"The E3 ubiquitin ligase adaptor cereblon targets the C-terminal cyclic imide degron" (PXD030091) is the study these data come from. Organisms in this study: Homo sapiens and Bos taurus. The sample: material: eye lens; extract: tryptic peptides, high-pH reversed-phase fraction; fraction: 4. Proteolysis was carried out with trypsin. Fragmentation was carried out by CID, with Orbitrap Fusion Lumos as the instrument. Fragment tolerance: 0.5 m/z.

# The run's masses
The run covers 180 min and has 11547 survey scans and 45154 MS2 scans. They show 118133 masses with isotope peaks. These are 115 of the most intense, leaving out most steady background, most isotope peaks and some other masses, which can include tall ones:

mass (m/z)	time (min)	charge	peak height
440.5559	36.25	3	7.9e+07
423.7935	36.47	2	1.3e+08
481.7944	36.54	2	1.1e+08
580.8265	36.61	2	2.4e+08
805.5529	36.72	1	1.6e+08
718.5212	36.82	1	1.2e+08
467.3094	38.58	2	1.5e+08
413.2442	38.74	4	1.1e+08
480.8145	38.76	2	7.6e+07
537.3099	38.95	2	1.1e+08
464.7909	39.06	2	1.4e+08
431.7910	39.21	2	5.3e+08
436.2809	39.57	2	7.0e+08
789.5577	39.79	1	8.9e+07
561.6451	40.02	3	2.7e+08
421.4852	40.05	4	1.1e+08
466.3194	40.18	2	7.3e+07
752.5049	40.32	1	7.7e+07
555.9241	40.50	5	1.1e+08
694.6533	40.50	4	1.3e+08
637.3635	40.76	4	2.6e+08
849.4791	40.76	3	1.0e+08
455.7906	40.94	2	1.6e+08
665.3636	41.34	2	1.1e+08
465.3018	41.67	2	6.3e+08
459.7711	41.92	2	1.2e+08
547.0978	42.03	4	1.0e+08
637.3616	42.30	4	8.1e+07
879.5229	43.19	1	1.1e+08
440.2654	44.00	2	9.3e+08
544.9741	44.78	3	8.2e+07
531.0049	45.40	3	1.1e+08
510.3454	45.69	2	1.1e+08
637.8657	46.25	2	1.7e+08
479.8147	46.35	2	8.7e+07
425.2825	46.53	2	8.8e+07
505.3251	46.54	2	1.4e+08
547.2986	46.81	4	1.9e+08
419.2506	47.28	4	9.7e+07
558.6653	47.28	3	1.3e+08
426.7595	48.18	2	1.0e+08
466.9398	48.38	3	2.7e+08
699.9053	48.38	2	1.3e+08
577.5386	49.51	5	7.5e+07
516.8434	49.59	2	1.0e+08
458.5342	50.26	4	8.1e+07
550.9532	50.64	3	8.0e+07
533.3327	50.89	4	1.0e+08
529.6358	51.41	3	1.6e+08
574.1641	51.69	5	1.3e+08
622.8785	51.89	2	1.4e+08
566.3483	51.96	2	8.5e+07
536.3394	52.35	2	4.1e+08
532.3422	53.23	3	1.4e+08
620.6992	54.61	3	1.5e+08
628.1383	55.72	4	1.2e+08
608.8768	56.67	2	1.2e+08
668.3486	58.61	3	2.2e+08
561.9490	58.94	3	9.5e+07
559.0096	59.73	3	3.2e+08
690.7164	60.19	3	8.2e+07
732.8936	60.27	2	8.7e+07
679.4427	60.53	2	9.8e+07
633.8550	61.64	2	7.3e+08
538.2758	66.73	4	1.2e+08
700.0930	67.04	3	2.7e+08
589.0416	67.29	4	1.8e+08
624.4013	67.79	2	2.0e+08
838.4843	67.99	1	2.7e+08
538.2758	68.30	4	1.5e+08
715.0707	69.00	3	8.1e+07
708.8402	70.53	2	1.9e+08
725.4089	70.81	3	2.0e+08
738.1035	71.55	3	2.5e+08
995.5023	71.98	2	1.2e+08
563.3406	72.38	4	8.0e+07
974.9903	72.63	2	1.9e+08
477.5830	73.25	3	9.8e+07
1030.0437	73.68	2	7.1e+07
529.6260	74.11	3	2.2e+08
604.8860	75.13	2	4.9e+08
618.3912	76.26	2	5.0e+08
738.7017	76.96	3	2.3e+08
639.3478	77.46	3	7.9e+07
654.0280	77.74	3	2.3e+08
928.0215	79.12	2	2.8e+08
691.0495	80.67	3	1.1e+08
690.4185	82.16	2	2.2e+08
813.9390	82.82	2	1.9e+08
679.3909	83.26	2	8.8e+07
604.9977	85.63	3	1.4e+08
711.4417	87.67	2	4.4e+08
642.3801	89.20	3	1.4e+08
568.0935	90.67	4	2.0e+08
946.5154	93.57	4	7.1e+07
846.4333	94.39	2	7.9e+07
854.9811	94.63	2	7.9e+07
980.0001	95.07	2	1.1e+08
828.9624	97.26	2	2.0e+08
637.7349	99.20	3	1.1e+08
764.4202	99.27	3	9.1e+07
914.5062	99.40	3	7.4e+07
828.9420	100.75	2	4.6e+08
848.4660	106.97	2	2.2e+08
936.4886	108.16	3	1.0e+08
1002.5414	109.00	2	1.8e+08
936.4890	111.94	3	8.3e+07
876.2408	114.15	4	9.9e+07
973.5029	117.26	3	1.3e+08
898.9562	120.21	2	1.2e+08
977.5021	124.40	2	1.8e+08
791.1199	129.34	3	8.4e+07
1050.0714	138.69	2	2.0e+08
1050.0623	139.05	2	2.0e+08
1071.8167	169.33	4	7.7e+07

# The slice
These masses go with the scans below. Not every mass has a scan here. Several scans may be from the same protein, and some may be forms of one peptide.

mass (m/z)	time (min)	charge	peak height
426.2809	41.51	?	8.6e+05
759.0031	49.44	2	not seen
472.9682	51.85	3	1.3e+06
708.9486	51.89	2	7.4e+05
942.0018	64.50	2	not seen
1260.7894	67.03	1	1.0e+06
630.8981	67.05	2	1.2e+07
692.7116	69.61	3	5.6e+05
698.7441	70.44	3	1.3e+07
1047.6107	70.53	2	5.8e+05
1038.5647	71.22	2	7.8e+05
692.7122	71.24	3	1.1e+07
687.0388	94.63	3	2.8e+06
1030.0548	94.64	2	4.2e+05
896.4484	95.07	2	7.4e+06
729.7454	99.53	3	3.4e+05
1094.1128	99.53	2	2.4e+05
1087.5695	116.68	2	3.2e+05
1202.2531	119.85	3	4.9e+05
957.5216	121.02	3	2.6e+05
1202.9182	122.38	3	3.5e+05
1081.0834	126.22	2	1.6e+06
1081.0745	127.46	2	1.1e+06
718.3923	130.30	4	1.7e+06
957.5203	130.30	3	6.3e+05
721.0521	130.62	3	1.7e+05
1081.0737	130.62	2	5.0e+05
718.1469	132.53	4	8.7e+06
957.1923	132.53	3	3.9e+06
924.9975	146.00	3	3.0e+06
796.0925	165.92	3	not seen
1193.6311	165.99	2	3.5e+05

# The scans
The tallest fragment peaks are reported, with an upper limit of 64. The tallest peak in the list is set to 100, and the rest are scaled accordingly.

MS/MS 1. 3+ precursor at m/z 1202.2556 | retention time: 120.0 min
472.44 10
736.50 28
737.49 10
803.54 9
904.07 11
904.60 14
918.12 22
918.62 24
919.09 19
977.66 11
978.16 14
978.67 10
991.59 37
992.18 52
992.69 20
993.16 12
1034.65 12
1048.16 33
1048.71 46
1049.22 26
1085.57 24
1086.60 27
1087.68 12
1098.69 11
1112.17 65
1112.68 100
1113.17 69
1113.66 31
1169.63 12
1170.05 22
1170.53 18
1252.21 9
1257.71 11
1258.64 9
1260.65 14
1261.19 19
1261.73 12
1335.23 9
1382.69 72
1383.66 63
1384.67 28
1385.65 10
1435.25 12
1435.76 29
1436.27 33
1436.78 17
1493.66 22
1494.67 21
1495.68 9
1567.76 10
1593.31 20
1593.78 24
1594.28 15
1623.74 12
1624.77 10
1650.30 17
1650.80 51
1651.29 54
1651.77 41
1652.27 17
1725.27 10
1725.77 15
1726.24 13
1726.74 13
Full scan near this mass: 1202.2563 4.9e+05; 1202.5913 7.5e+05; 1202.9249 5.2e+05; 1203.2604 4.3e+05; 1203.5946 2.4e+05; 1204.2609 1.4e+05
Candidates:
  [TMT6plex]-LEC[Carbamidomethyl]GGGPWGNK[TMT6plex]GYFIQPTVFSDVTDDMR - 90%
Identified fragments:
- b2+, 472.44
- y6+, 736.50
- y6+ 13C, 737.49
- b6+, 803.54
- b13++, 918.12
- b14++, 991.59
- b15++, 1048.16
- y9+, 1085.57
- b8+, 1086.60
- b8+ 13C, 1087.68
- b16++, 1112.17
- b10+, 1257.71
- b10+ 13C, 1258.64
- y12+, 1382.69
- y12+ 13C, 1383.66
- b22++, 1435.25
- y13-NH3+, 1493.66
- y13-NH3+ 13C, 1494.67
- y14+, 1623.74
- y14+ 13C, 1624.77
- b26++, 1650.80

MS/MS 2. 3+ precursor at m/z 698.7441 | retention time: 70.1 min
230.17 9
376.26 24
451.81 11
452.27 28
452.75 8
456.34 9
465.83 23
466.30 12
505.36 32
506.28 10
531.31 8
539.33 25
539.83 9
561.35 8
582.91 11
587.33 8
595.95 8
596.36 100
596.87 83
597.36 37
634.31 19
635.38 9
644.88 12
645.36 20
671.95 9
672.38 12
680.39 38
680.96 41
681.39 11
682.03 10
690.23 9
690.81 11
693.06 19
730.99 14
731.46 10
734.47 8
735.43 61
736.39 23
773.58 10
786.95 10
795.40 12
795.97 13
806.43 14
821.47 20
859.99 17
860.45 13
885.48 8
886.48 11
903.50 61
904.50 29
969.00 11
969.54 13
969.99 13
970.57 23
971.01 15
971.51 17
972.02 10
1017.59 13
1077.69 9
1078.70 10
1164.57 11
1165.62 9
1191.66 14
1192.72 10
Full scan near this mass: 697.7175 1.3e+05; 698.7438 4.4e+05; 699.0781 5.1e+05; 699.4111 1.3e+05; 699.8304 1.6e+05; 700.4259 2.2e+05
Candidates:
  [TMT6plex]-K[TMT6plex]FPVFNPATEEK[TMT6plex] - 99%
Identified fragments:
- y1+, 376.26
- y6++, 452.27
- b4++, 465.83
- y2+, 505.36
- y2+ 13C, 506.28
- b5++, 539.33
- y8++, 582.91
- b1+ or b6-H2O++, 587.33
- b6++, 596.36
- y3+, 634.31
- y3+ 13C, 635.38
- b7++, 645.36
- b8++, 680.39
- y10++, 680.96
- p-H2O+++, 693.06
- b9++, 730.99
- b2+, 734.47
- y4+, 735.43
- y4+ 13C, 736.39
- b10++, 795.40
- y5+, 806.43
- b11++, 859.99
- y6-NH3+, 886.48
- y6+, 903.50
- y6+ 13C, 904.50
- y7+, 1017.59
- b5+, 1077.69
- y8+, 1164.57
- y8+ 13C, 1165.62
- b6+, 1191.66
- b6+ 13C, 1192.72

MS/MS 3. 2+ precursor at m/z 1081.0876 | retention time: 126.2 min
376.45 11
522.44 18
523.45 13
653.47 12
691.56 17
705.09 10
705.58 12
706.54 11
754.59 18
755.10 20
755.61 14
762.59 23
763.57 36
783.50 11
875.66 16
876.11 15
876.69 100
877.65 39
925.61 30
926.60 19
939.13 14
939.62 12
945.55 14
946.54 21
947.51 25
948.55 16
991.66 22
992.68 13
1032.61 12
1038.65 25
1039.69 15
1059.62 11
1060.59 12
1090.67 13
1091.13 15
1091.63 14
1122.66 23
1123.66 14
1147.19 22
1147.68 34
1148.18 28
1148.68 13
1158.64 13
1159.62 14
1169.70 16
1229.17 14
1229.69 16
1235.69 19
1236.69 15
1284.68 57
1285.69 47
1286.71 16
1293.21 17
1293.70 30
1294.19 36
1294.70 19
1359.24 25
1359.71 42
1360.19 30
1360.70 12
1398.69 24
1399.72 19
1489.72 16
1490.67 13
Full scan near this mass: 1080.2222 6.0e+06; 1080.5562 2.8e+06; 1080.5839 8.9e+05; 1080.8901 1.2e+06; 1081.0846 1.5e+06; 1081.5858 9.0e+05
Candidates:
  [TMT6plex]-LFSNAYLMDLGGC[Carbamidomethyl]IK[TMT6plex] selected as M+1 - 99%
Identified fragments:
- y1+, 376.45
- b4+, 691.56
- b5+, 762.59
- y5+, 763.57
- y6+, 876.69
- y6+ 13C, 877.65
- b6+, 925.61
- b6+ 13C, 926.60
- y7+, 991.66
- y7+ 13C, 992.68
- b7+, 1038.65
- b7+ 13C, 1039.69
- y8+, 1122.66
- y8+ 13C, 1123.66
- b8+, 1169.70
- y9+, 1235.69
- y9+ 13C, 1236.69
- b9+, 1284.68
- b9+ 13C, 1285.69
- y10+, 1398.69
- y10+ 13C, 1399.72

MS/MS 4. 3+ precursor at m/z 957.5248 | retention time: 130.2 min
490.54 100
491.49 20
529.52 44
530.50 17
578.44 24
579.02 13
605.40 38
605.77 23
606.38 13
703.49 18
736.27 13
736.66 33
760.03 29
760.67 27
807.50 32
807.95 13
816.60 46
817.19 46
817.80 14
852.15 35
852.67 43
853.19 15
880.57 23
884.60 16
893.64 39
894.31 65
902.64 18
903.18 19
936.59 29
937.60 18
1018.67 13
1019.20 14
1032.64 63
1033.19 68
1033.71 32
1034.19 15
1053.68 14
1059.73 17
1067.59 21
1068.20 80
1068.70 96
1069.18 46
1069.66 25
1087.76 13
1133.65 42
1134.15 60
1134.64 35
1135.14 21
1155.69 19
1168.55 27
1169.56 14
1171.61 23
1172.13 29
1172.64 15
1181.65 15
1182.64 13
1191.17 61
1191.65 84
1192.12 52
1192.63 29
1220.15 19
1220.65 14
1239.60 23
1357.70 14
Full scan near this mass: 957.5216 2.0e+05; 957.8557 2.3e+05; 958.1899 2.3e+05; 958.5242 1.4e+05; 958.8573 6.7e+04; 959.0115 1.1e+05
Candidates:
  [TMT6plex]-LADLIERDHLLLATMEAMN[Deamidated]GGK[TMT6plex] - 99%
Identified fragments:
- y3+, 490.54
- y3+ 13C, 491.49
- b3+, 529.52
- b3+ 13C, 530.50
- b8++, 578.44
- y4+, 605.40
- b10++, 703.49
- y5+, 736.66
- b11++, 760.03
- y6+, 807.50
- b12++, 816.60
- b13++, 852.15
- b6+, 884.60
- b14++, 902.64
- y7+, 936.59
- y7+ 13C, 937.60
- b16++, 1032.64
- y8+, 1067.59
- b17++, 1068.20
- b18++, 1133.65
- b8+, 1155.69
- y9+, 1168.55
- y9+ 13C, 1169.56
- b19++, 1191.17
- y10+ or b21-H2O++, 1239.60

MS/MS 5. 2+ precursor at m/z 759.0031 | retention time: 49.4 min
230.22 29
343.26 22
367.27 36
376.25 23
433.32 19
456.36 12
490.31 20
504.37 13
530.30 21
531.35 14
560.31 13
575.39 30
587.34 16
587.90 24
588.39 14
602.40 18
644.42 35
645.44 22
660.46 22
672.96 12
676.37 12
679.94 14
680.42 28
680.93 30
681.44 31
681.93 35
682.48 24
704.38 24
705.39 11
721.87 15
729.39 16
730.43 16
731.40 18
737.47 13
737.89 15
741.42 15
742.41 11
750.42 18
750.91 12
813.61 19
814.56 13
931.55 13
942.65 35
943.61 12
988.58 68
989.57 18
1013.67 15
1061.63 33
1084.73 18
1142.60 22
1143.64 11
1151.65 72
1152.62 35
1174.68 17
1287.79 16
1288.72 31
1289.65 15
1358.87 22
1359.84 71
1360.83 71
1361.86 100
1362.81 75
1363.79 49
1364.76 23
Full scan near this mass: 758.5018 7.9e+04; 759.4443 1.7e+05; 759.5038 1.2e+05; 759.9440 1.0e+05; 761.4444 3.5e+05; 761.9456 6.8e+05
Candidates:
  [TMT6plex]-LIK[TMT6plex]EAAGK[TMT6plex] - 99%
Identified fragments:
- b1+, 343.26
- y1+, 376.25
- y2+, 433.32
- b2+, 456.36
- y3+, 504.37
- y4+, 575.39
- y7++, 587.90
- y5+, 704.38
- y5+ 13C, 705.39
- b3+, 813.61
- b4+, 942.65
- b4+ 13C, 943.61
- b5+, 1013.67
- y6+, 1061.63
- b6+, 1084.73
- y7+, 1174.68

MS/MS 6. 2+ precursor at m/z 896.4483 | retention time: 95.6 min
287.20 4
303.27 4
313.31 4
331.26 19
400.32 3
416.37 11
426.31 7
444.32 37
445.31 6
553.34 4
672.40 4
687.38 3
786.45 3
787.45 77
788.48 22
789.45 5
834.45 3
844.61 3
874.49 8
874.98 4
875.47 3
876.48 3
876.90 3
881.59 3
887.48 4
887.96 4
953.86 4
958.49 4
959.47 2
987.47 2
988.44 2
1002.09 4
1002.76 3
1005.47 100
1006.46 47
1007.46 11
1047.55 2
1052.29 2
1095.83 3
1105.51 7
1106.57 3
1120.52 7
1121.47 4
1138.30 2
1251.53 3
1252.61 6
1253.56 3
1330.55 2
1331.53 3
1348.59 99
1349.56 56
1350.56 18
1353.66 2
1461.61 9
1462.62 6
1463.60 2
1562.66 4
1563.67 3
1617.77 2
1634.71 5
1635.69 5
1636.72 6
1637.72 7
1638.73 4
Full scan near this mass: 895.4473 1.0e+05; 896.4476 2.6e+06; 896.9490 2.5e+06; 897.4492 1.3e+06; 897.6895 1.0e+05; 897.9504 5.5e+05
Candidates:
  [TMT6plex]-TIPMDGNFFTYTR - 99%
Identified fragments:
- a1+, 303.27
- b1+, 331.26
- a2+, 416.37
- b2-H2O+, 426.31
- b2+, 444.32
- b2+ 13C, 445.31
- b4+, 672.40
- y5+, 687.38
- b5+, 787.45
- b5+ 13C, 788.48
- y6+, 834.45
- p-H2O++, 887.48
- b7+, 958.49
- b7+ 13C, 959.47
- y8-H2O+, 987.47
- y8-NH3+, 988.44
- y8+, 1005.47
- y8+ 13C, 1006.46
- b8+, 1105.51
- b8+ 13C, 1106.57
- y9+, 1120.52
- y9+ 13C, 1121.47
- y10+, 1251.53
- b9+, 1252.61
- b9+ 13C, 1253.56
- y11-H2O+, 1330.55
- y11-NH3+, 1331.53
- y11+, 1348.59
- y11+ 13C, 1349.56
- b10+, 1353.66
- y12+, 1461.61
- y12+ 13C, 1462.62
- b12+, 1617.77

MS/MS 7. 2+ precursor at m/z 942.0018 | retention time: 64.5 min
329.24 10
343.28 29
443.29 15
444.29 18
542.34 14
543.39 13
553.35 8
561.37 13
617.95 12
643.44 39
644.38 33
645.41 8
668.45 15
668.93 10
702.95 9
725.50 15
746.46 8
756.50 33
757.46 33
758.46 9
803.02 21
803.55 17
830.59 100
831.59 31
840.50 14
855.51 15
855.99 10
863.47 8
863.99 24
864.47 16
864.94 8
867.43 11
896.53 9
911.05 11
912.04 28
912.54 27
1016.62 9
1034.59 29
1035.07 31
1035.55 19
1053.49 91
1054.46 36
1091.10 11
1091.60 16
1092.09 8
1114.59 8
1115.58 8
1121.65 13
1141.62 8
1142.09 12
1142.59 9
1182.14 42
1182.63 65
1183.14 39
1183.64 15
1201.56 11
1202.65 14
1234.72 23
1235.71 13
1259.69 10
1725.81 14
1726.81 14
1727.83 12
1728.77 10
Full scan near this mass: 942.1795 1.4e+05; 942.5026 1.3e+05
Candidates:
  [TMT6plex]-YC[Carbamidomethyl]AGWADK[TMT6plex]IQGR - 90%
Identified fragments:
- b2+, 553.35
- y5+, 830.59
- y5+ 13C, 831.59
- b5+, 867.43
- y7+, 1016.62
- b7+, 1053.49
- b7+ 13C, 1054.46
- y8+, 1202.65
- y9+, 1259.69

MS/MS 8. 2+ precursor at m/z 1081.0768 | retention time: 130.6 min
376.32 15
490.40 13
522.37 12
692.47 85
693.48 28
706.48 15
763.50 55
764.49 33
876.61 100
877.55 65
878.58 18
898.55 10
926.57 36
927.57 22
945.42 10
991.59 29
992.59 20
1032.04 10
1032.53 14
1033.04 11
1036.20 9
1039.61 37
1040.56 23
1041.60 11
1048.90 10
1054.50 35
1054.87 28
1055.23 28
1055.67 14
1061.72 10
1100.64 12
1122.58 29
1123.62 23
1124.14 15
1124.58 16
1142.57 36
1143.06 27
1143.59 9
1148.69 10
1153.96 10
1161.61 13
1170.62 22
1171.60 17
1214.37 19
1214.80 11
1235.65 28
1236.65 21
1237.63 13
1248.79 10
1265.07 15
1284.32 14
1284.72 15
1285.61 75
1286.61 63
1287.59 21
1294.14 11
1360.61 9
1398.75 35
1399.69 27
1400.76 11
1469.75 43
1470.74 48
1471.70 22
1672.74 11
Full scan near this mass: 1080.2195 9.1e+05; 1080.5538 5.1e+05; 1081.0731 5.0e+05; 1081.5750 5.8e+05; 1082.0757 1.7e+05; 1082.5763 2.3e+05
Candidates:
  [TMT6plex]-LFSN[Deamidated]AYLMDLGGC[Carbamidomethyl]IK[TMT6plex] - 95%
Identified fragments:
- y1+, 376.32
- b2+, 490.40
- b4+, 692.47
- b4+ 13C, 693.48
- y4+, 706.48
- y5+ or b5+, 763.50
- y6+, 876.61
- y6+ 13C, 877.55
- a6+, 898.55
- b6+, 926.57
- b6+ 13C, 927.57
- y7+, 991.59
- y7+ 13C, 992.59
- b7+, 1039.61
- b7+ 13C, 1040.56
- y8+, 1122.58
- y8+ 13C, 1123.62
- b8+, 1170.62
- b8+ 13C, 1171.60
- y9+, 1235.65
- y9+ 13C, 1236.65
- b9+, 1285.61
- b9+ 13C, 1286.61
- y10+, 1398.75
- y10+ 13C, 1399.69
- y11+, 1469.75
- y11+ 13C, 1470.74
- b13+, 1672.74

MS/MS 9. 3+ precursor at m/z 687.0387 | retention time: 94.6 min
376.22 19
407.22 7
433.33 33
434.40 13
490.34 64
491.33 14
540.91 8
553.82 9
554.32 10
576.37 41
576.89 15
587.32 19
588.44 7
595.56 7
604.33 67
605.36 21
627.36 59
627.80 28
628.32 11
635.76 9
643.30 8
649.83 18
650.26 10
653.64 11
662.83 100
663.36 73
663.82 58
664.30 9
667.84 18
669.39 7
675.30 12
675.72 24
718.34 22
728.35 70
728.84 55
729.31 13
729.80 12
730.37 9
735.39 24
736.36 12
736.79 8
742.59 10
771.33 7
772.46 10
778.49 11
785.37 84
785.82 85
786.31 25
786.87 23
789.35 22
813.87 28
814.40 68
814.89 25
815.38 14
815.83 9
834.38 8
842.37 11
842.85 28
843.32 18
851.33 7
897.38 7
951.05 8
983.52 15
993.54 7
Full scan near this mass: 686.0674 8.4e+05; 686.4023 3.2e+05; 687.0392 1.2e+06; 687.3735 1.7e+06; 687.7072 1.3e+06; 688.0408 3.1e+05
Compared with scan 4, the neutral mass is about 811.46 Da lighter. Shared peaks include scan 4's y3+. Shifted by that mass, divided by the ion's charge: that scan's b16++ to 627.36 (b9++ here), b17++ to 662.83 (b10++ here), b18++ to 728.35 (b11++ here), b19++ to 785.82 (b12++ here).
Candidates:
  [TMT6plex]-DHLLLATMEAMNGGK[TMT6plex] - 99%
Identified fragments:
- y1+, 376.22
- y2+, 433.33
- y2+ 13C, 434.40
- y3+, 490.34
- y3+ 13C, 491.33
- y4-NH3+, 587.32
- y4-NH3+ 13C, 588.44
- b3+, 595.56
- y4+, 604.33
- y4+ 13C, 605.36
- b9++, 627.36
- b10++, 662.83
- y5-NH3+, 718.34
- b11++, 728.35
- y5+, 735.39
- y5+ 13C, 736.36
- b12++, 785.82
- y13++ or y6-NH3+, 789.35
- b13++, 814.40
- b14++, 842.37
- b7+, 993.54

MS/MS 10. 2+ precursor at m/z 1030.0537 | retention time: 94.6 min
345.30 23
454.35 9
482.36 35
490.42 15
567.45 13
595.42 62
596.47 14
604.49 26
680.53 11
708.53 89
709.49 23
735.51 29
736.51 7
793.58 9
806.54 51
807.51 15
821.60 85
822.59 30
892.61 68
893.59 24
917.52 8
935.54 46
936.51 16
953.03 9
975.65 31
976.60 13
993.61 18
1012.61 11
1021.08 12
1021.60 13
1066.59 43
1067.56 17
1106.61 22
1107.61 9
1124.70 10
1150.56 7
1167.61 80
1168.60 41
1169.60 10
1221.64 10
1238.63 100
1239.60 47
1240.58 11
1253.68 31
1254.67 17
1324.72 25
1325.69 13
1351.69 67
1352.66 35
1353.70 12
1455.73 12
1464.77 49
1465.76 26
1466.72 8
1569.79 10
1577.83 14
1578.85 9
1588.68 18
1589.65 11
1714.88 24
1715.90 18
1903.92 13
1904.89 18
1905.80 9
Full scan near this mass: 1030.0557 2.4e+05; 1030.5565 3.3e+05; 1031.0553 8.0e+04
Same neutral mass as scan 9, at another charge and at about the same time. The peaks in common include that scan's b3+, b7+, y3+, y4+ and y5+.
Candidates:
  [TMT6plex]-DHLLLATMEAMNGGK[TMT6plex] - 99%
Identified fragments:
- b1+, 345.30
- a2+, 454.35
- b2+, 482.36
- y3+, 490.42
- a3+, 567.45
- b3+, 595.42
- b3+ 13C, 596.47
- y4+, 604.49
- a4+, 680.53
- b4+, 708.53
- b4+ 13C, 709.49
- y5+, 735.51
- y5+ 13C, 736.51
- a5+, 793.58
- y6+, 806.54
- y6+ 13C, 807.51
- b5+, 821.60
- b5+ 13C, 822.59
- b6+, 892.61
- b6+ 13C, 893.59
- y7-H2O+, 917.52
- y7+, 935.54
- y7+ 13C, 936.51
- b7-H2O+, 975.65
- b7-H2O+ 13C, 976.60
- b7+, 993.61
- p-H2O++, 1021.08
- y8+, 1066.59
- y8+ 13C, 1067.56
- b8-H2O+, 1106.61
- b8-H2O+ 13C, 1107.61
- b8+, 1124.70
- y9-NH3+, 1150.56
- y9+, 1167.61
- y9+ 13C, 1168.60
- y10-NH3+, 1221.64
- y10+, 1238.63
- y10+ 13C, 1239.60
- b9+, 1253.68
- b9+ 13C, 1254.67
- b10+, 1324.72
- b10+ 13C, 1325.69
- y11+, 1351.69
- y11+ 13C, 1352.66
- b11+, 1455.73
- y12+, 1464.77
- y12+ 13C, 1465.76
- b12+, 1569.79
- y13+, 1577.83
- y13+ 13C, 1578.85
- y14+, 1714.88
- y14+ 13C, 1715.90

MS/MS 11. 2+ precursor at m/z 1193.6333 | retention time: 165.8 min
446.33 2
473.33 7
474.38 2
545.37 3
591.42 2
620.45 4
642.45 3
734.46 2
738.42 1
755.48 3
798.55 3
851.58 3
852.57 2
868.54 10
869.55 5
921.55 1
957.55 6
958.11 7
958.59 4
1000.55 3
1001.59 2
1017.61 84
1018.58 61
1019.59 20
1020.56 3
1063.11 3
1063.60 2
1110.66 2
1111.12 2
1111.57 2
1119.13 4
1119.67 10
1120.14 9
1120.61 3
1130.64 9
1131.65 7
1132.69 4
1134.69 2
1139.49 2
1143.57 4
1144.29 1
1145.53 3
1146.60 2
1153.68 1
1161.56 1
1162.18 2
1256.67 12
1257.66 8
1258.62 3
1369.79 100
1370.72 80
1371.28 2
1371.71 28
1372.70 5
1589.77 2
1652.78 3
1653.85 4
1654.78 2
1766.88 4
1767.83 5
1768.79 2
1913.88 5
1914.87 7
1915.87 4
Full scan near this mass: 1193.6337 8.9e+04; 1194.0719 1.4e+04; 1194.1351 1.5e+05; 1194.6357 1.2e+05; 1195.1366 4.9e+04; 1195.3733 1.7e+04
Candidates:
  [TMT6plex]-SEPVGVC[Carbamidomethyl]GQIIPWNFPLLM - 99%
Identified fragments:
- y4+, 473.33
- y4+ 13C, 474.38
- y5+, 620.45
- b4+, 642.45
- y6+, 734.46
- b6+, 798.55
- y8-NH3+, 1000.55
- y8-NH3+ 13C, 1001.59
- y8+, 1017.61
- y8+ 13C, 1018.58
- y9+, 1130.64
- y9+ 13C, 1131.65
- b9+, 1143.57
- b10+, 1256.67
- b10+ 13C, 1257.66
- b11+, 1369.79
- b11+ 13C, 1370.72
- b13+, 1652.78
- b13+ 13C, 1653.85
- b14+, 1766.88
- b14+ 13C, 1767.83
- b15+, 1913.88
- b15+ 13C, 1914.87

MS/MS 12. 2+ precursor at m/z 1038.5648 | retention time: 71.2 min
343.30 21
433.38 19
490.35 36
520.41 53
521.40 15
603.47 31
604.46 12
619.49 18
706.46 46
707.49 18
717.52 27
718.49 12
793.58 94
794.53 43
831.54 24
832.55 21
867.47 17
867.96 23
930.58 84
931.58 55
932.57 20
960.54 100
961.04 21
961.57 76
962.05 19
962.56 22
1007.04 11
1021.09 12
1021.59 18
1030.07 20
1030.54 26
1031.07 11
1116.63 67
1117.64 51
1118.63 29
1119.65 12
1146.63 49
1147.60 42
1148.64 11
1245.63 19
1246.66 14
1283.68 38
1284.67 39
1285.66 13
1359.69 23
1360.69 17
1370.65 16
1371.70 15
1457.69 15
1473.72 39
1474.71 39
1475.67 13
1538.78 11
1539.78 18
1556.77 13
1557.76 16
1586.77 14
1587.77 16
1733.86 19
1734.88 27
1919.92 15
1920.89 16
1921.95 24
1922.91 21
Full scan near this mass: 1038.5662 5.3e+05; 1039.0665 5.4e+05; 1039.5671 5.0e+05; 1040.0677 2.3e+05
Candidates:
  [TMT6plex]-IFINNEWHSSVSGK[TMT6plex] - 99%
Identified fragments:
- b1+, 343.30
- y2+, 433.38
- b2+, 490.35
- y3+, 520.41
- y3+ 13C, 521.40
- b3+, 603.47
- b3+ 13C, 604.46
- y4+, 619.49
- y5+, 706.46
- y5+ 13C, 707.49
- b4+, 717.52
- b4+ 13C, 718.49
- y6+, 793.58
- y6+ 13C, 794.53
- b5+, 831.54
- y13++, 867.47
- y7+, 930.58
- y7+ 13C, 931.58
- b6+, 960.54
- p-NH3++, 1030.54
- y8+, 1116.63
- y8+ 13C, 1117.64
- b7+, 1146.63
- b7+ 13C, 1147.60
- y9+, 1245.63
- y9+ 13C, 1246.66
- b8+, 1283.68
- y10+, 1359.69
- y10+ 13C, 1360.69
- b9+, 1370.65
- b9+ 13C, 1371.70
- b10+, 1457.69
- y11+, 1473.72
- y11+ 13C, 1474.71
- b11-H2O+, 1538.78
- b11-NH3+, 1539.78
- b11+, 1556.77
- y12+, 1586.77
- y12+ 13C, 1587.77
- y13+, 1733.86

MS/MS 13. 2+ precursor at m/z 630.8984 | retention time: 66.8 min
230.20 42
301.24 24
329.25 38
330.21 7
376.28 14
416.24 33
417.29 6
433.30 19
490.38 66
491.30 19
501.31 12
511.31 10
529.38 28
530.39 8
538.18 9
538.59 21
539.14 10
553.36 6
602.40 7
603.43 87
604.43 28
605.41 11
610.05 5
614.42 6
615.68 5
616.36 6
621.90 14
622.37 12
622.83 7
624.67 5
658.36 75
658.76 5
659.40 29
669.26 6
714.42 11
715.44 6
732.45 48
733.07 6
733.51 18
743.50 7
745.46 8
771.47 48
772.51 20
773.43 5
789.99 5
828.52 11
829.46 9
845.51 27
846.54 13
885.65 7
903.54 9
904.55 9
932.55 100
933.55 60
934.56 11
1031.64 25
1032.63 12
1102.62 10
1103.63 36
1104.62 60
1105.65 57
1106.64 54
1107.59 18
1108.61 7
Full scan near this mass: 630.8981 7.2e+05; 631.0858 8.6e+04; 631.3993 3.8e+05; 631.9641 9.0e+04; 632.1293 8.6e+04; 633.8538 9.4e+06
Candidates:
  [TMT6plex]-VSLELGGK[TMT6plex] - 99%
Identified fragments:
- a1+, 301.24
- b1+, 329.25
- y1+, 376.28
- b2+, 416.24
- b2+ 13C, 417.29
- y2+, 433.30
- y3+, 490.38
- y3+ 13C, 491.30
- a3+, 501.31
- b3-H2O+, 511.31
- b3+, 529.38
- b3+ 13C, 530.39
- y4+, 603.43
- y4+ 13C, 604.43
- p-H2O++, 621.90
- b4+, 658.36
- y5-H2O+, 714.42
- y5+, 732.45
- a5+, 743.50
- b5+, 771.47
- b5+ 13C, 772.51
- b6+, 828.52
- y6+, 845.51
- y6+ 13C, 846.54
- b7+, 885.65
- y7+, 932.55
- y7+ 13C, 933.55

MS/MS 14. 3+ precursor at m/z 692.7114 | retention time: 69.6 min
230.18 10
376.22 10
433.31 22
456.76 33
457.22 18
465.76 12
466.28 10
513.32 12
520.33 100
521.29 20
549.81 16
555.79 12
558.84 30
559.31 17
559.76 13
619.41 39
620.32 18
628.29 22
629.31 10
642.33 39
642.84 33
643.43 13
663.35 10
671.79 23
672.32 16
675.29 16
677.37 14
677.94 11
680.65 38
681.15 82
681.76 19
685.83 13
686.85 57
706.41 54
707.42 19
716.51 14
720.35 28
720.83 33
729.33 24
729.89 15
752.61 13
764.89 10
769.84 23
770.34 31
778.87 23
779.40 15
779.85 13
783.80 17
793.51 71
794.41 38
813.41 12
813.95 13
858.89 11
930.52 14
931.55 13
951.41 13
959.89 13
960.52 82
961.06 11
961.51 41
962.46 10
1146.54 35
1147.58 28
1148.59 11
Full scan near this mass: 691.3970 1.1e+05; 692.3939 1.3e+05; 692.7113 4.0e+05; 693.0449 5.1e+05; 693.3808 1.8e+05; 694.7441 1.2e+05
Same neutral mass as scan 12, in a different charge state, but 2 min earlier. Shared peaks include that scan's b6+, b7+, y2+, y3+, y4+, y5+, y6+ and y7+.
Candidates:
  [TMT6plex]-IFINNEWHSSVSGK[TMT6plex] - 99%
Identified fragments:
- y1+, 376.22
- y2+, 433.31
- y7++, 465.76
- y3+, 520.33
- y3+ 13C, 521.29
- y8++, 558.84
- y4+, 619.41
- y4+ 13C, 620.32
- b8++, 642.33
- y10++, 680.65
- b9++, 685.83
- p-H2O+++, 686.85
- y5+, 706.41
- y5+ 13C, 707.42
- b10-H2O++, 720.35
- b10++, 729.33
- b11++, 778.87
- y6+, 793.51
- y6+ 13C, 794.41
- b12-H2O++ or b5-H2O+, 813.41
- y7+, 930.52
- b6+, 960.52
- b7+, 1146.54
- b7+ 13C, 1147.58

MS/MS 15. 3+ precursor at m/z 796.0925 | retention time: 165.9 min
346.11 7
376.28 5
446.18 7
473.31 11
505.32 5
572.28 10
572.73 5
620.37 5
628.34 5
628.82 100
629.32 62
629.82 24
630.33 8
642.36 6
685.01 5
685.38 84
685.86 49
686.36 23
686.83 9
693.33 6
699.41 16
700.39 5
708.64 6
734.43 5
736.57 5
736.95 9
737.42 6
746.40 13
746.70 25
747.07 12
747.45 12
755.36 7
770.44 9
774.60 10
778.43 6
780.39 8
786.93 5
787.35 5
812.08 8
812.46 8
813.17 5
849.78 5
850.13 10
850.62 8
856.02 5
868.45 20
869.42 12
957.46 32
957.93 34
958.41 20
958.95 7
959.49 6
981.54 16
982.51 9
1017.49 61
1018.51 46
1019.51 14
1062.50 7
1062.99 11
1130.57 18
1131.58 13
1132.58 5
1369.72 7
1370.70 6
Same neutral mass as scan 11, in a different charge state and at about the same time. Recurring here: that scan's b4+, b11+, y4+, y5+, y6+, y8+ and y9+.
Candidates:
  [TMT6plex]-SEPVGVC[Carbamidomethyl]GQIIPWNFPLLM - 90%
Identified fragments:
- y3+, 376.28
- b2+, 446.18
- y4+, 473.31
- b9++, 572.28
- y5+, 620.37
- b10++, 628.82
- b4+, 642.36
- b11++, 685.38
- b5+, 699.41
- b5+ 13C, 700.39
- y6+, 734.43
- a6+, 770.44
- b6-H2O+, 780.39
- b15++, 957.93
- y8+, 1017.49
- y8+ 13C, 1018.51
- b17++, 1062.99
- y9+, 1130.57
- y9+ 13C, 1131.58
- b11+, 1369.72
- b11+ 13C, 1370.70

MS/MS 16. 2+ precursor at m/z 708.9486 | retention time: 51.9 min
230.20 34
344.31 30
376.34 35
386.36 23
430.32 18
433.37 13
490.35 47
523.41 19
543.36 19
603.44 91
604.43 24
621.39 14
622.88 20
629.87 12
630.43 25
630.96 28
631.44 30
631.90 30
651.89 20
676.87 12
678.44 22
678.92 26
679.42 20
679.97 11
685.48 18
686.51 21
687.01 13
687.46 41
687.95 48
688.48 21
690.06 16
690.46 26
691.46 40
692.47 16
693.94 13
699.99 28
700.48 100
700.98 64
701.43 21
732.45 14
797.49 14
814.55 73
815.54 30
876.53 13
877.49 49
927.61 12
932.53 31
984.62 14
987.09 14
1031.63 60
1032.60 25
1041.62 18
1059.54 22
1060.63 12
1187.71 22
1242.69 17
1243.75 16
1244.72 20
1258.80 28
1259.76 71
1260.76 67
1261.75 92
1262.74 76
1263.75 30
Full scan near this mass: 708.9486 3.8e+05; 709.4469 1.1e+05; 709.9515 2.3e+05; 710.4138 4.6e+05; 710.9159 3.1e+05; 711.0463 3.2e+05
Against scan 13, this peptide measures about 156.10 Da heavier. Shared peaks include scan 13's y1+, y2+, y3+, y4+, y5+ and y7+. Shifted by that mass: scan 13's b3+ to 685.48 (b4+ here), b4+ to 814.55 (b5+ here), b5+ to 927.61 (b6+ here), b6+ to 984.62 (b7+ here), b7+ to 1041.62 (b8+ here).
Candidates:
  [TMT6plex]-RVSLELGGK[TMT6plex] - 99%
Identified fragments:
- y1+, 376.34
- b1+, 386.36
- y2+, 433.37
- y3+, 490.35
- y4+, 603.44
- y4+ 13C, 604.43
- b4+, 685.48
- p-H2O++, 699.99
- y5+, 732.45
- b5-NH3+, 797.49
- b5+, 814.55
- b5+ 13C, 815.54
- b6+, 927.61
- y7+, 932.53
- b7+, 984.62
- y8+, 1031.63
- y8+ 13C, 1032.60
- b8+, 1041.62

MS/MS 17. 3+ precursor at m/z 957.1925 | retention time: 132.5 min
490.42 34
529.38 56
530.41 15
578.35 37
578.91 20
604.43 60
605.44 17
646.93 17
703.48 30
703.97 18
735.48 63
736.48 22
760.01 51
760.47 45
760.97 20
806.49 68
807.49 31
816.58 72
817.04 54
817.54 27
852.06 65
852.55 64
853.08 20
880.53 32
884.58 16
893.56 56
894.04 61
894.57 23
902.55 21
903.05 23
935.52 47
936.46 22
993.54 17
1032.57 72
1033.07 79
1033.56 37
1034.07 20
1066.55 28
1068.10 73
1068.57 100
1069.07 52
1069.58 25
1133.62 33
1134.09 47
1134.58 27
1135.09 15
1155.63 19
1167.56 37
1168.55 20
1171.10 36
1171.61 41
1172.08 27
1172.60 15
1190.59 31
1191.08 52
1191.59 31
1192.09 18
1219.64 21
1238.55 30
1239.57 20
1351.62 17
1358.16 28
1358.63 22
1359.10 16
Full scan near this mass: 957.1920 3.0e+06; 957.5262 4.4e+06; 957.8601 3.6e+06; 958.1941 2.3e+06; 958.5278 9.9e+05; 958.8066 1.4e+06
Compared with scan 4, this peptide measures about 1.00 Da lighter. Recurring here: that scan's b12++, b13++, b14++, b16++, b17++, b18++, b19++ and y3+.
Candidates:
  [TMT6plex]-LADLIERDHLLLATMEAMNGGK[TMT6plex] - 99%
Identified fragments:
- y3+, 490.42
- b3+, 529.38
- b3+ 13C, 530.41
- b8++, 578.35
- y4+, 604.43
- y4+ 13C, 605.44
- b9++, 646.93
- b10++, 703.48
- y5+, 735.48
- y5+ 13C, 736.48
- b11++, 760.01
- y6+, 806.49
- y6+ 13C, 807.49
- b12++, 816.58
- b13++, 852.06
- b6+, 884.58
- b14++, 902.55
- y7+, 935.52
- y7+ 13C, 936.46
- y16++, 993.54
- b16++, 1033.07
- y8+, 1066.55
- b17++, 1068.57
- b18++, 1134.09
- b8+, 1155.63
- y9+, 1167.56
- y9+ 13C, 1168.55
- y19++, 1171.61
- b19++, 1191.08
- b20++ or y20-H2O++, 1219.64
- y11+, 1351.62

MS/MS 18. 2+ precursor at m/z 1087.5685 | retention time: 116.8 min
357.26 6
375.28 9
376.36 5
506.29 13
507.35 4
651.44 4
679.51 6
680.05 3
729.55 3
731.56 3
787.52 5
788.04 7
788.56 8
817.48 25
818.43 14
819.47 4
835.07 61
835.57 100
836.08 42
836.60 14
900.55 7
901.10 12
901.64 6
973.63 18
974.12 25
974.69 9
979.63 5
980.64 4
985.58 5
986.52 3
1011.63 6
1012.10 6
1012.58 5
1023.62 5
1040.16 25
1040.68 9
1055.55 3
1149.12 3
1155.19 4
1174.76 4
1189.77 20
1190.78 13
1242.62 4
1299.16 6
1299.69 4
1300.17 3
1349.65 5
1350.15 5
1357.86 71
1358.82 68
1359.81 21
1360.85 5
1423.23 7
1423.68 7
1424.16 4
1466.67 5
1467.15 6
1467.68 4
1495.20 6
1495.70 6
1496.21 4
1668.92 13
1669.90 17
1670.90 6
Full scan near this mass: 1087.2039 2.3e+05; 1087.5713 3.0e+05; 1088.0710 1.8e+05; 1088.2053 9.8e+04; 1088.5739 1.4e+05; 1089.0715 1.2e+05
Candidates:
  [Acetyl]-SSSAMPDVPAPLTNLQFK[TMT6plex] - 90%
Identified fragments:
- b4-H2O+, 357.26
- b4+, 375.28
- y1+, 376.36
- b5+, 506.29
- b5+ 13C, 507.35
- y3+, 651.44
- y10++, 679.51
- b8+, 817.48
- b8+ 13C, 818.43
- y13++, 835.07
- y14++, 900.55
- y6+, 979.63
- y6+ 13C, 980.64
- b10+, 985.58
- b10+ 13C, 986.52
- y8+, 1189.77
- y8+ 13C, 1190.78
- y10+, 1357.86
- y10+ 13C, 1358.82
- y13+, 1668.92

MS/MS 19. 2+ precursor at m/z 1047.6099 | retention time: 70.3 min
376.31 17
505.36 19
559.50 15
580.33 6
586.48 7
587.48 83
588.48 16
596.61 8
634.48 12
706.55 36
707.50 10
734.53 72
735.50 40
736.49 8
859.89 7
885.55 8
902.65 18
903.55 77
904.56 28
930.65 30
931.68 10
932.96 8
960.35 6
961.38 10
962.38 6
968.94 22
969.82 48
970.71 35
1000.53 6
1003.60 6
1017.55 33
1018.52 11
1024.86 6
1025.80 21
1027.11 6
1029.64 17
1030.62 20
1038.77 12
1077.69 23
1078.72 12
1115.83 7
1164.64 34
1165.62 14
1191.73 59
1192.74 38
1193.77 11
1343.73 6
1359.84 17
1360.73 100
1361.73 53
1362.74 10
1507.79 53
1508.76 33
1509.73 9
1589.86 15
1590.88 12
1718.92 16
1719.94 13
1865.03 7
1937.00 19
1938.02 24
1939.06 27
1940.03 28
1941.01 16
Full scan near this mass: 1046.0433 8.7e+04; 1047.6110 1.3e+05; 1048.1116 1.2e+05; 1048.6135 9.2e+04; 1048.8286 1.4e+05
Same neutral mass as scan 2, at another charge and at about the same time. Recurring here: scan 2's b6++, b11++, y1+, y2+, y3+, y6+, y7+ and y8+.
Candidates:
  [TMT6plex]-K[TMT6plex]FPVFNPATEEK[TMT6plex] - 99%
Identified fragments:
- y1+, 376.31
- y2+, 505.36
- a1+, 559.50
- b1+, 587.48
- b1+ 13C, 588.48
- b6++, 596.61
- y3+, 634.48
- a2+, 706.55
- b2+, 734.53
- b11++, 859.89
- y6-H2O+, 885.55
- a4+, 902.65
- y6+, 903.55
- y6+ 13C, 904.56
- b4+, 930.65
- b4+ 13C, 931.68
- y7-NH3+, 1000.53
- y7+, 1017.55
- y7+ 13C, 1018.52
- p-H2O++, 1038.77
- b5+, 1077.69
- b5+ 13C, 1078.72
- y8+, 1164.64
- y8+ 13C, 1165.62
- b6+, 1191.73
- b6+ 13C, 1192.74
- y10-NH3+, 1343.73
- b8+, 1359.84
- y10+, 1360.73
- y10+ 13C, 1361.73
- y11+, 1507.79
- y11+ 13C, 1508.76
- b10+, 1589.86
- b10+ 13C, 1590.88
- b11+, 1718.92
- b11+ 13C, 1719.94

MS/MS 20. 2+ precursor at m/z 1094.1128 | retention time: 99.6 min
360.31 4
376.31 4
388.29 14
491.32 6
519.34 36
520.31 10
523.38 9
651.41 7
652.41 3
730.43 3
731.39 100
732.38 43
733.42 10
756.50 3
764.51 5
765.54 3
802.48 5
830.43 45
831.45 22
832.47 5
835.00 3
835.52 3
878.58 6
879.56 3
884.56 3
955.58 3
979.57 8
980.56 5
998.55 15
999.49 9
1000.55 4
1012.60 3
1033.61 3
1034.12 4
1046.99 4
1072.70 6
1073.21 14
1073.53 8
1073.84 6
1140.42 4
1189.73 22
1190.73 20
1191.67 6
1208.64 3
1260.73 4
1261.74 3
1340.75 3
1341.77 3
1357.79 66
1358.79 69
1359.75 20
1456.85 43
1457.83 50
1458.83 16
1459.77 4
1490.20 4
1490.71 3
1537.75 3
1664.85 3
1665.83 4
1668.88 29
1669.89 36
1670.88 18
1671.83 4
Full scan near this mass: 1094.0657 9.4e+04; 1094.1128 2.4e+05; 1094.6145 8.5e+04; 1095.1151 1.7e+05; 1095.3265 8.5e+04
Relative to scan 18, the neutral mass is about 13.09 Da heavier. The peaks in common include that scan's y1+, y3+, y6+, y8+, y10+, y13+ and y13++. Shifted by that mass: that scan's b4+ to 388.29 (b2+ here), b5+ to 519.34 (b3+ here), b8+ to 830.43 (b6+ here), b10+ to 998.55 (b8+ here).
Candidates:
  [TMT6plex]-SAMPDVPAPLTNLQFK[TMT6plex] - 99%
Identified fragments:
- a2+, 360.31
- y1+, 376.31
- b2+, 388.29
- a3+, 491.32
- b3+, 519.34
- b3+ 13C, 520.31
- y2+, 523.38
- y3+, 651.41
- y3+ 13C, 652.41
- b5+, 731.39
- b5+ 13C, 732.38
- y4+, 764.51
- y4+ 13C, 765.54
- a6+, 802.48
- b6+, 830.43
- b6+ 13C, 831.45
- y13++, 835.00
- y5+, 878.58
- y5+ 13C, 879.56
- y6+, 979.57
- b8+, 998.55
- b8+ 13C, 999.49
- y8+, 1189.73
- y8+ 13C, 1190.73
- b10+, 1208.64
- y9+, 1260.73
- y9+ 13C, 1261.74
- y10-NH3+, 1340.75
- y10-NH3+ 13C, 1341.77
- y10+, 1357.79
- y10+ 13C, 1358.79
- y11+, 1456.85
- b14+, 1664.85
- y13+, 1668.88
- y13+ 13C, 1669.89

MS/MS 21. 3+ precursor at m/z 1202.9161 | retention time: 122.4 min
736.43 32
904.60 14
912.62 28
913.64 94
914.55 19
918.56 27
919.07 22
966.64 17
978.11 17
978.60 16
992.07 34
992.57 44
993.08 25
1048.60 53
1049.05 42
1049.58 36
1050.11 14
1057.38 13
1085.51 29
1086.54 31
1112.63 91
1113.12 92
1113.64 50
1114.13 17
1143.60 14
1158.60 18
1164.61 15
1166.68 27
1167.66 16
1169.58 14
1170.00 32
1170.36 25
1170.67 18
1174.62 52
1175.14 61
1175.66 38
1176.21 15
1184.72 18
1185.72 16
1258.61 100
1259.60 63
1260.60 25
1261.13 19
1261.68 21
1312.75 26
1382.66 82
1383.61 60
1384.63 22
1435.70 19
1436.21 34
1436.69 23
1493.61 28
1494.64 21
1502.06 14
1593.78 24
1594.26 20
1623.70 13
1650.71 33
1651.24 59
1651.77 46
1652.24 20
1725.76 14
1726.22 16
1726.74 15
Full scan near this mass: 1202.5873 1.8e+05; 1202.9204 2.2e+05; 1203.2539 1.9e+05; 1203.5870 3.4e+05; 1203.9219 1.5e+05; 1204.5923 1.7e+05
Candidates:
  [TMT6plex]-LEC[Carbamidomethyl]GGGPWGN[Deamidated]K[TMT6plex]GYFIQPTVFSDVTDDMR selected as M+1 - 60%
Identified fragments:
- y6+, 736.43
- b13++, 918.56
- b14++, 992.07
- b15++, 1048.60
- y9+, 1085.51
- b8+, 1086.54
- b16++, 1112.63
- b9+, 1143.60
- y18++, 1174.62
- b10+, 1258.61
- b10+ 13C, 1259.60
- y12+, 1382.66
- y12+ 13C, 1383.61
- b22++, 1436.21
- b25++, 1593.78
- y14+, 1623.70
- b26++, 1651.24

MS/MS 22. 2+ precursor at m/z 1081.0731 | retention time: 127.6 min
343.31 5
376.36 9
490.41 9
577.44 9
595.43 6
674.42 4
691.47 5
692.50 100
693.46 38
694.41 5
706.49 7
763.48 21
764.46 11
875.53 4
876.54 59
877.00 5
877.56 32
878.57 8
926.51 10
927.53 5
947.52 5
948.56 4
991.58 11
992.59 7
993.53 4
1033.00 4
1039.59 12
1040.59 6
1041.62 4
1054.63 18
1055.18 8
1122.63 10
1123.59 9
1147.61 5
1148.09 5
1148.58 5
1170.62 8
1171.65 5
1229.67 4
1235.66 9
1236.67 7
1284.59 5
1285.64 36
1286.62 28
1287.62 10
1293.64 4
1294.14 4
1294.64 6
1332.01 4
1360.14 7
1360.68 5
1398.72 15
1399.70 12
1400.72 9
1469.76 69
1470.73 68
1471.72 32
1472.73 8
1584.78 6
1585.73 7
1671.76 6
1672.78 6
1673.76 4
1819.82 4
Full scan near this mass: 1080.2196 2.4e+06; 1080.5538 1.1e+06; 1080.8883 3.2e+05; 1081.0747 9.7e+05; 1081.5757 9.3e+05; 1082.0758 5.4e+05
The same precursor as scan 8, but 3 min earlier. The peaks in common include that scan's b13+, y1+, y4+, y6+, y7+, y8+, y9+ and y11+.
Candidates:
  [TMT6plex]-LFSN[Deamidated]AYLMDLGGC[Carbamidomethyl]IK[TMT6plex] - 85%
Identified fragments:
- b1+, 343.31
- y1+, 376.36
- b2+, 490.41
- b3+, 577.44
- b4-H2O+, 674.42
- b4+, 692.50
- b4+ 13C, 693.46
- y4+, 706.49
- y5+ or b5+, 763.48
- y6+, 876.54
- b6+, 926.51
- b6+ 13C, 927.53
- y7+, 991.58
- y7+ 13C, 992.59
- b7+, 1039.59
- b7+ 13C, 1040.59
- y8+, 1122.63
- b8+, 1170.62
- b8+ 13C, 1171.65
- y9+, 1235.66
- y9+ 13C, 1236.67
- b9+, 1285.64
- b9+ 13C, 1286.62
- y10+ or b10+, 1398.72
- y11+, 1469.76
- y11+ 13C, 1470.73
- y12+, 1584.78
- y12+ 13C, 1585.73
- y13+, 1671.76
- b13+, 1672.78
- b13+ 13C, 1673.76

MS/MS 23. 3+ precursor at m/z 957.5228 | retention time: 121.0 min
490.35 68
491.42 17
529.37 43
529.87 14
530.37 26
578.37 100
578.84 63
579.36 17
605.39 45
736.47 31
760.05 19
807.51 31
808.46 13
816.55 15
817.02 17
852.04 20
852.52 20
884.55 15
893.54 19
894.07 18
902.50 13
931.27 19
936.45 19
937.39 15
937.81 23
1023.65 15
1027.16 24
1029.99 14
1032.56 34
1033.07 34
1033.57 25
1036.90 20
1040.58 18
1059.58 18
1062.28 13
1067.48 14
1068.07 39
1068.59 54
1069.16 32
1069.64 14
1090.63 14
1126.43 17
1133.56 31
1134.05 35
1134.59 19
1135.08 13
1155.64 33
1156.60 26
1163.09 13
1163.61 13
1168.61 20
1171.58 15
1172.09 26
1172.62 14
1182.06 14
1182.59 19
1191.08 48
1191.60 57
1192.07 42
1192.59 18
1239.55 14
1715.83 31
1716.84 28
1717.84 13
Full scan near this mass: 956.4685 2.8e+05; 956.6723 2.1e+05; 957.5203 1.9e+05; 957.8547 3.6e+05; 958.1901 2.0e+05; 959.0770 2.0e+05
Same precursor as scan 4, but 9 min earlier. The peaks in common include that scan's b19++, y3+, y4+, y5+, y6+, y7+, y8+ and y9+.
Candidates:
  [TMT6plex]-LADLIERDHLLLATMEAMN[Deamidated]GGK[TMT6plex] - 99%
Identified fragments:
- y3+, 490.35
- y3+ 13C, 491.42
- b3+, 529.37
- b8++, 578.37
- y4+, 605.39
- y5+, 736.47
- b11++, 760.05
- y6+, 807.51
- y6+ 13C, 808.46
- b12++, 816.55
- b13++, 852.04
- b6+, 884.55
- b14-H2O++, 893.54
- b14++, 902.50
- y7+, 936.45
- b7-NH3+ or b16-H2O++, 1023.65
- b16++, 1033.07
- b7+, 1040.58
- b17-NH3++ or b17-H2O++, 1059.58
- y8+, 1067.48
- b17++, 1068.07
- b18++, 1134.05
- b8+, 1155.64
- b8+ 13C, 1156.60
- y9+, 1168.61
- y19++, 1172.09
- b19++, 1191.60
- y10+, 1239.55
- y14+, 1715.83
- y14+ 13C, 1716.84

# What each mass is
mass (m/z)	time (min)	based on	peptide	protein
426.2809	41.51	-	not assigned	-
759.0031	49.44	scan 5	[TMT6plex]-LIK[TMT6plex]EAAGK[TMT6plex]	ALDH1A1
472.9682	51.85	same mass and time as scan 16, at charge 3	[TMT6plex]-RVSLELGGK[TMT6plex]	ALDH1A1
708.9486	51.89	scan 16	[TMT6plex]-RVSLELGGK[TMT6plex]	ALDH1A1
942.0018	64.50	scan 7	[TMT6plex]-YC[Carbamidomethyl]AGWADK[TMT6plex]IQGR	ALDH1A1
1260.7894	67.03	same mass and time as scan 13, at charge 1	[TMT6plex]-VSLELGGK[TMT6plex]	ALDH1A1 (or a close relative)
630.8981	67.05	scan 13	[TMT6plex]-VSLELGGK[TMT6plex]	ALDH1A1 (or a close relative)
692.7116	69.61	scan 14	[TMT6plex]-IFINNEWHSSVSGK[TMT6plex]	ALDH1A1
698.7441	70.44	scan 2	[TMT6plex]-K[TMT6plex]FPVFNPATEEK[TMT6plex]	ALDH1A1
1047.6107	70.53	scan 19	[TMT6plex]-K[TMT6plex]FPVFNPATEEK[TMT6plex]	ALDH1A1
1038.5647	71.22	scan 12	[TMT6plex]-IFINNEWHSSVSGK[TMT6plex]	ALDH1A1
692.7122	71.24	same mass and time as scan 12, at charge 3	[TMT6plex]-IFINNEWHSSVSGK[TMT6plex]	ALDH1A1
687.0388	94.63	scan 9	[TMT6plex]-DHLLLATMEAMNGGK[TMT6plex]	ALDH1A1
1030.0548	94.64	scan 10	[TMT6plex]-DHLLLATMEAMNGGK[TMT6plex]	ALDH1A1
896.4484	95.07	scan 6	[TMT6plex]-TIPMDGNFFTYTR	ALDH1A1
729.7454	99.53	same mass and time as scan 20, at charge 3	[TMT6plex]-SAMPDVPAPLTNLQFK[TMT6plex]	ALDH1A1
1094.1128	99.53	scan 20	[TMT6plex]-SAMPDVPAPLTNLQFK[TMT6plex]	ALDH1A1
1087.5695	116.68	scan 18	[Acetyl]-SSSAMPDVPAPLTNLQFK[TMT6plex]	ALDH1A1
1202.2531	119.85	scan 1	[TMT6plex]-LEC[Carbamidomethyl]GGGPWGNK[TMT6plex]GYFIQPTVFSDVTDDMR	ALDH1A1
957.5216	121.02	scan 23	[TMT6plex]-LADLIERDHLLLATMEAMN[Deamidated]GGK[TMT6plex]	ALDH1A1
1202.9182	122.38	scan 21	[TMT6plex]-LEC[Carbamidomethyl]GGGPWGN[Deamidated]K[TMT6plex]GYFIQPTVFSDVTDDMR selected as M+1 (uncertain)	ALDH1A1, if the peptide is right
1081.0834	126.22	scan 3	[TMT6plex]-LFSNAYLMDLGGC[Carbamidomethyl]IK[TMT6plex] selected as M+1	ALDH1A1
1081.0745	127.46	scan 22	[TMT6plex]-LFSN[Deamidated]AYLMDLGGC[Carbamidomethyl]IK[TMT6plex]	ALDH1A1
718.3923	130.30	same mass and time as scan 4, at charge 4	[TMT6plex]-LADLIERDHLLLATMEAMN[Deamidated]GGK[TMT6plex]	ALDH1A1
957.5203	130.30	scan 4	[TMT6plex]-LADLIERDHLLLATMEAMN[Deamidated]GGK[TMT6plex]	ALDH1A1
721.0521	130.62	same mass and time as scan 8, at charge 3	[TMT6plex]-LFSN[Deamidated]AYLMDLGGC[Carbamidomethyl]IK[TMT6plex]	ALDH1A1
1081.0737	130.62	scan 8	[TMT6plex]-LFSN[Deamidated]AYLMDLGGC[Carbamidomethyl]IK[TMT6plex]	ALDH1A1
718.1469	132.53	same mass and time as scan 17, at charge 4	[TMT6plex]-LADLIERDHLLLATMEAMNGGK[TMT6plex]	ALDH1A1
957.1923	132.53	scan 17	[TMT6plex]-LADLIERDHLLLATMEAMNGGK[TMT6plex]	ALDH1A1
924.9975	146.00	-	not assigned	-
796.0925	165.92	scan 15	[TMT6plex]-SEPVGVC[Carbamidomethyl]GQIIPWNFPLLM	ALDH1A1
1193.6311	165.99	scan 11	[TMT6plex]-SEPVGVC[Carbamidomethyl]GQIIPWNFPLLM	ALDH1A1

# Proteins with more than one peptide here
- Scans 1, 2, 3, 4, 5, 6, 7, 8, 9, 10, 11, 12, 13, 14, 15, 16, 17, 18, 19, 20, 22 and 23: 14 peptides of Aldehyde dehydrogenase 1A1 (ALDH1A1, P48644). These scans cover residues 2-19, 23-48, 92-128, 132-175, 253-260, 265-273 and 368-395 of its 501 residues. 1 of the peptides could also come from a close relative. Scan 21 may belong here too.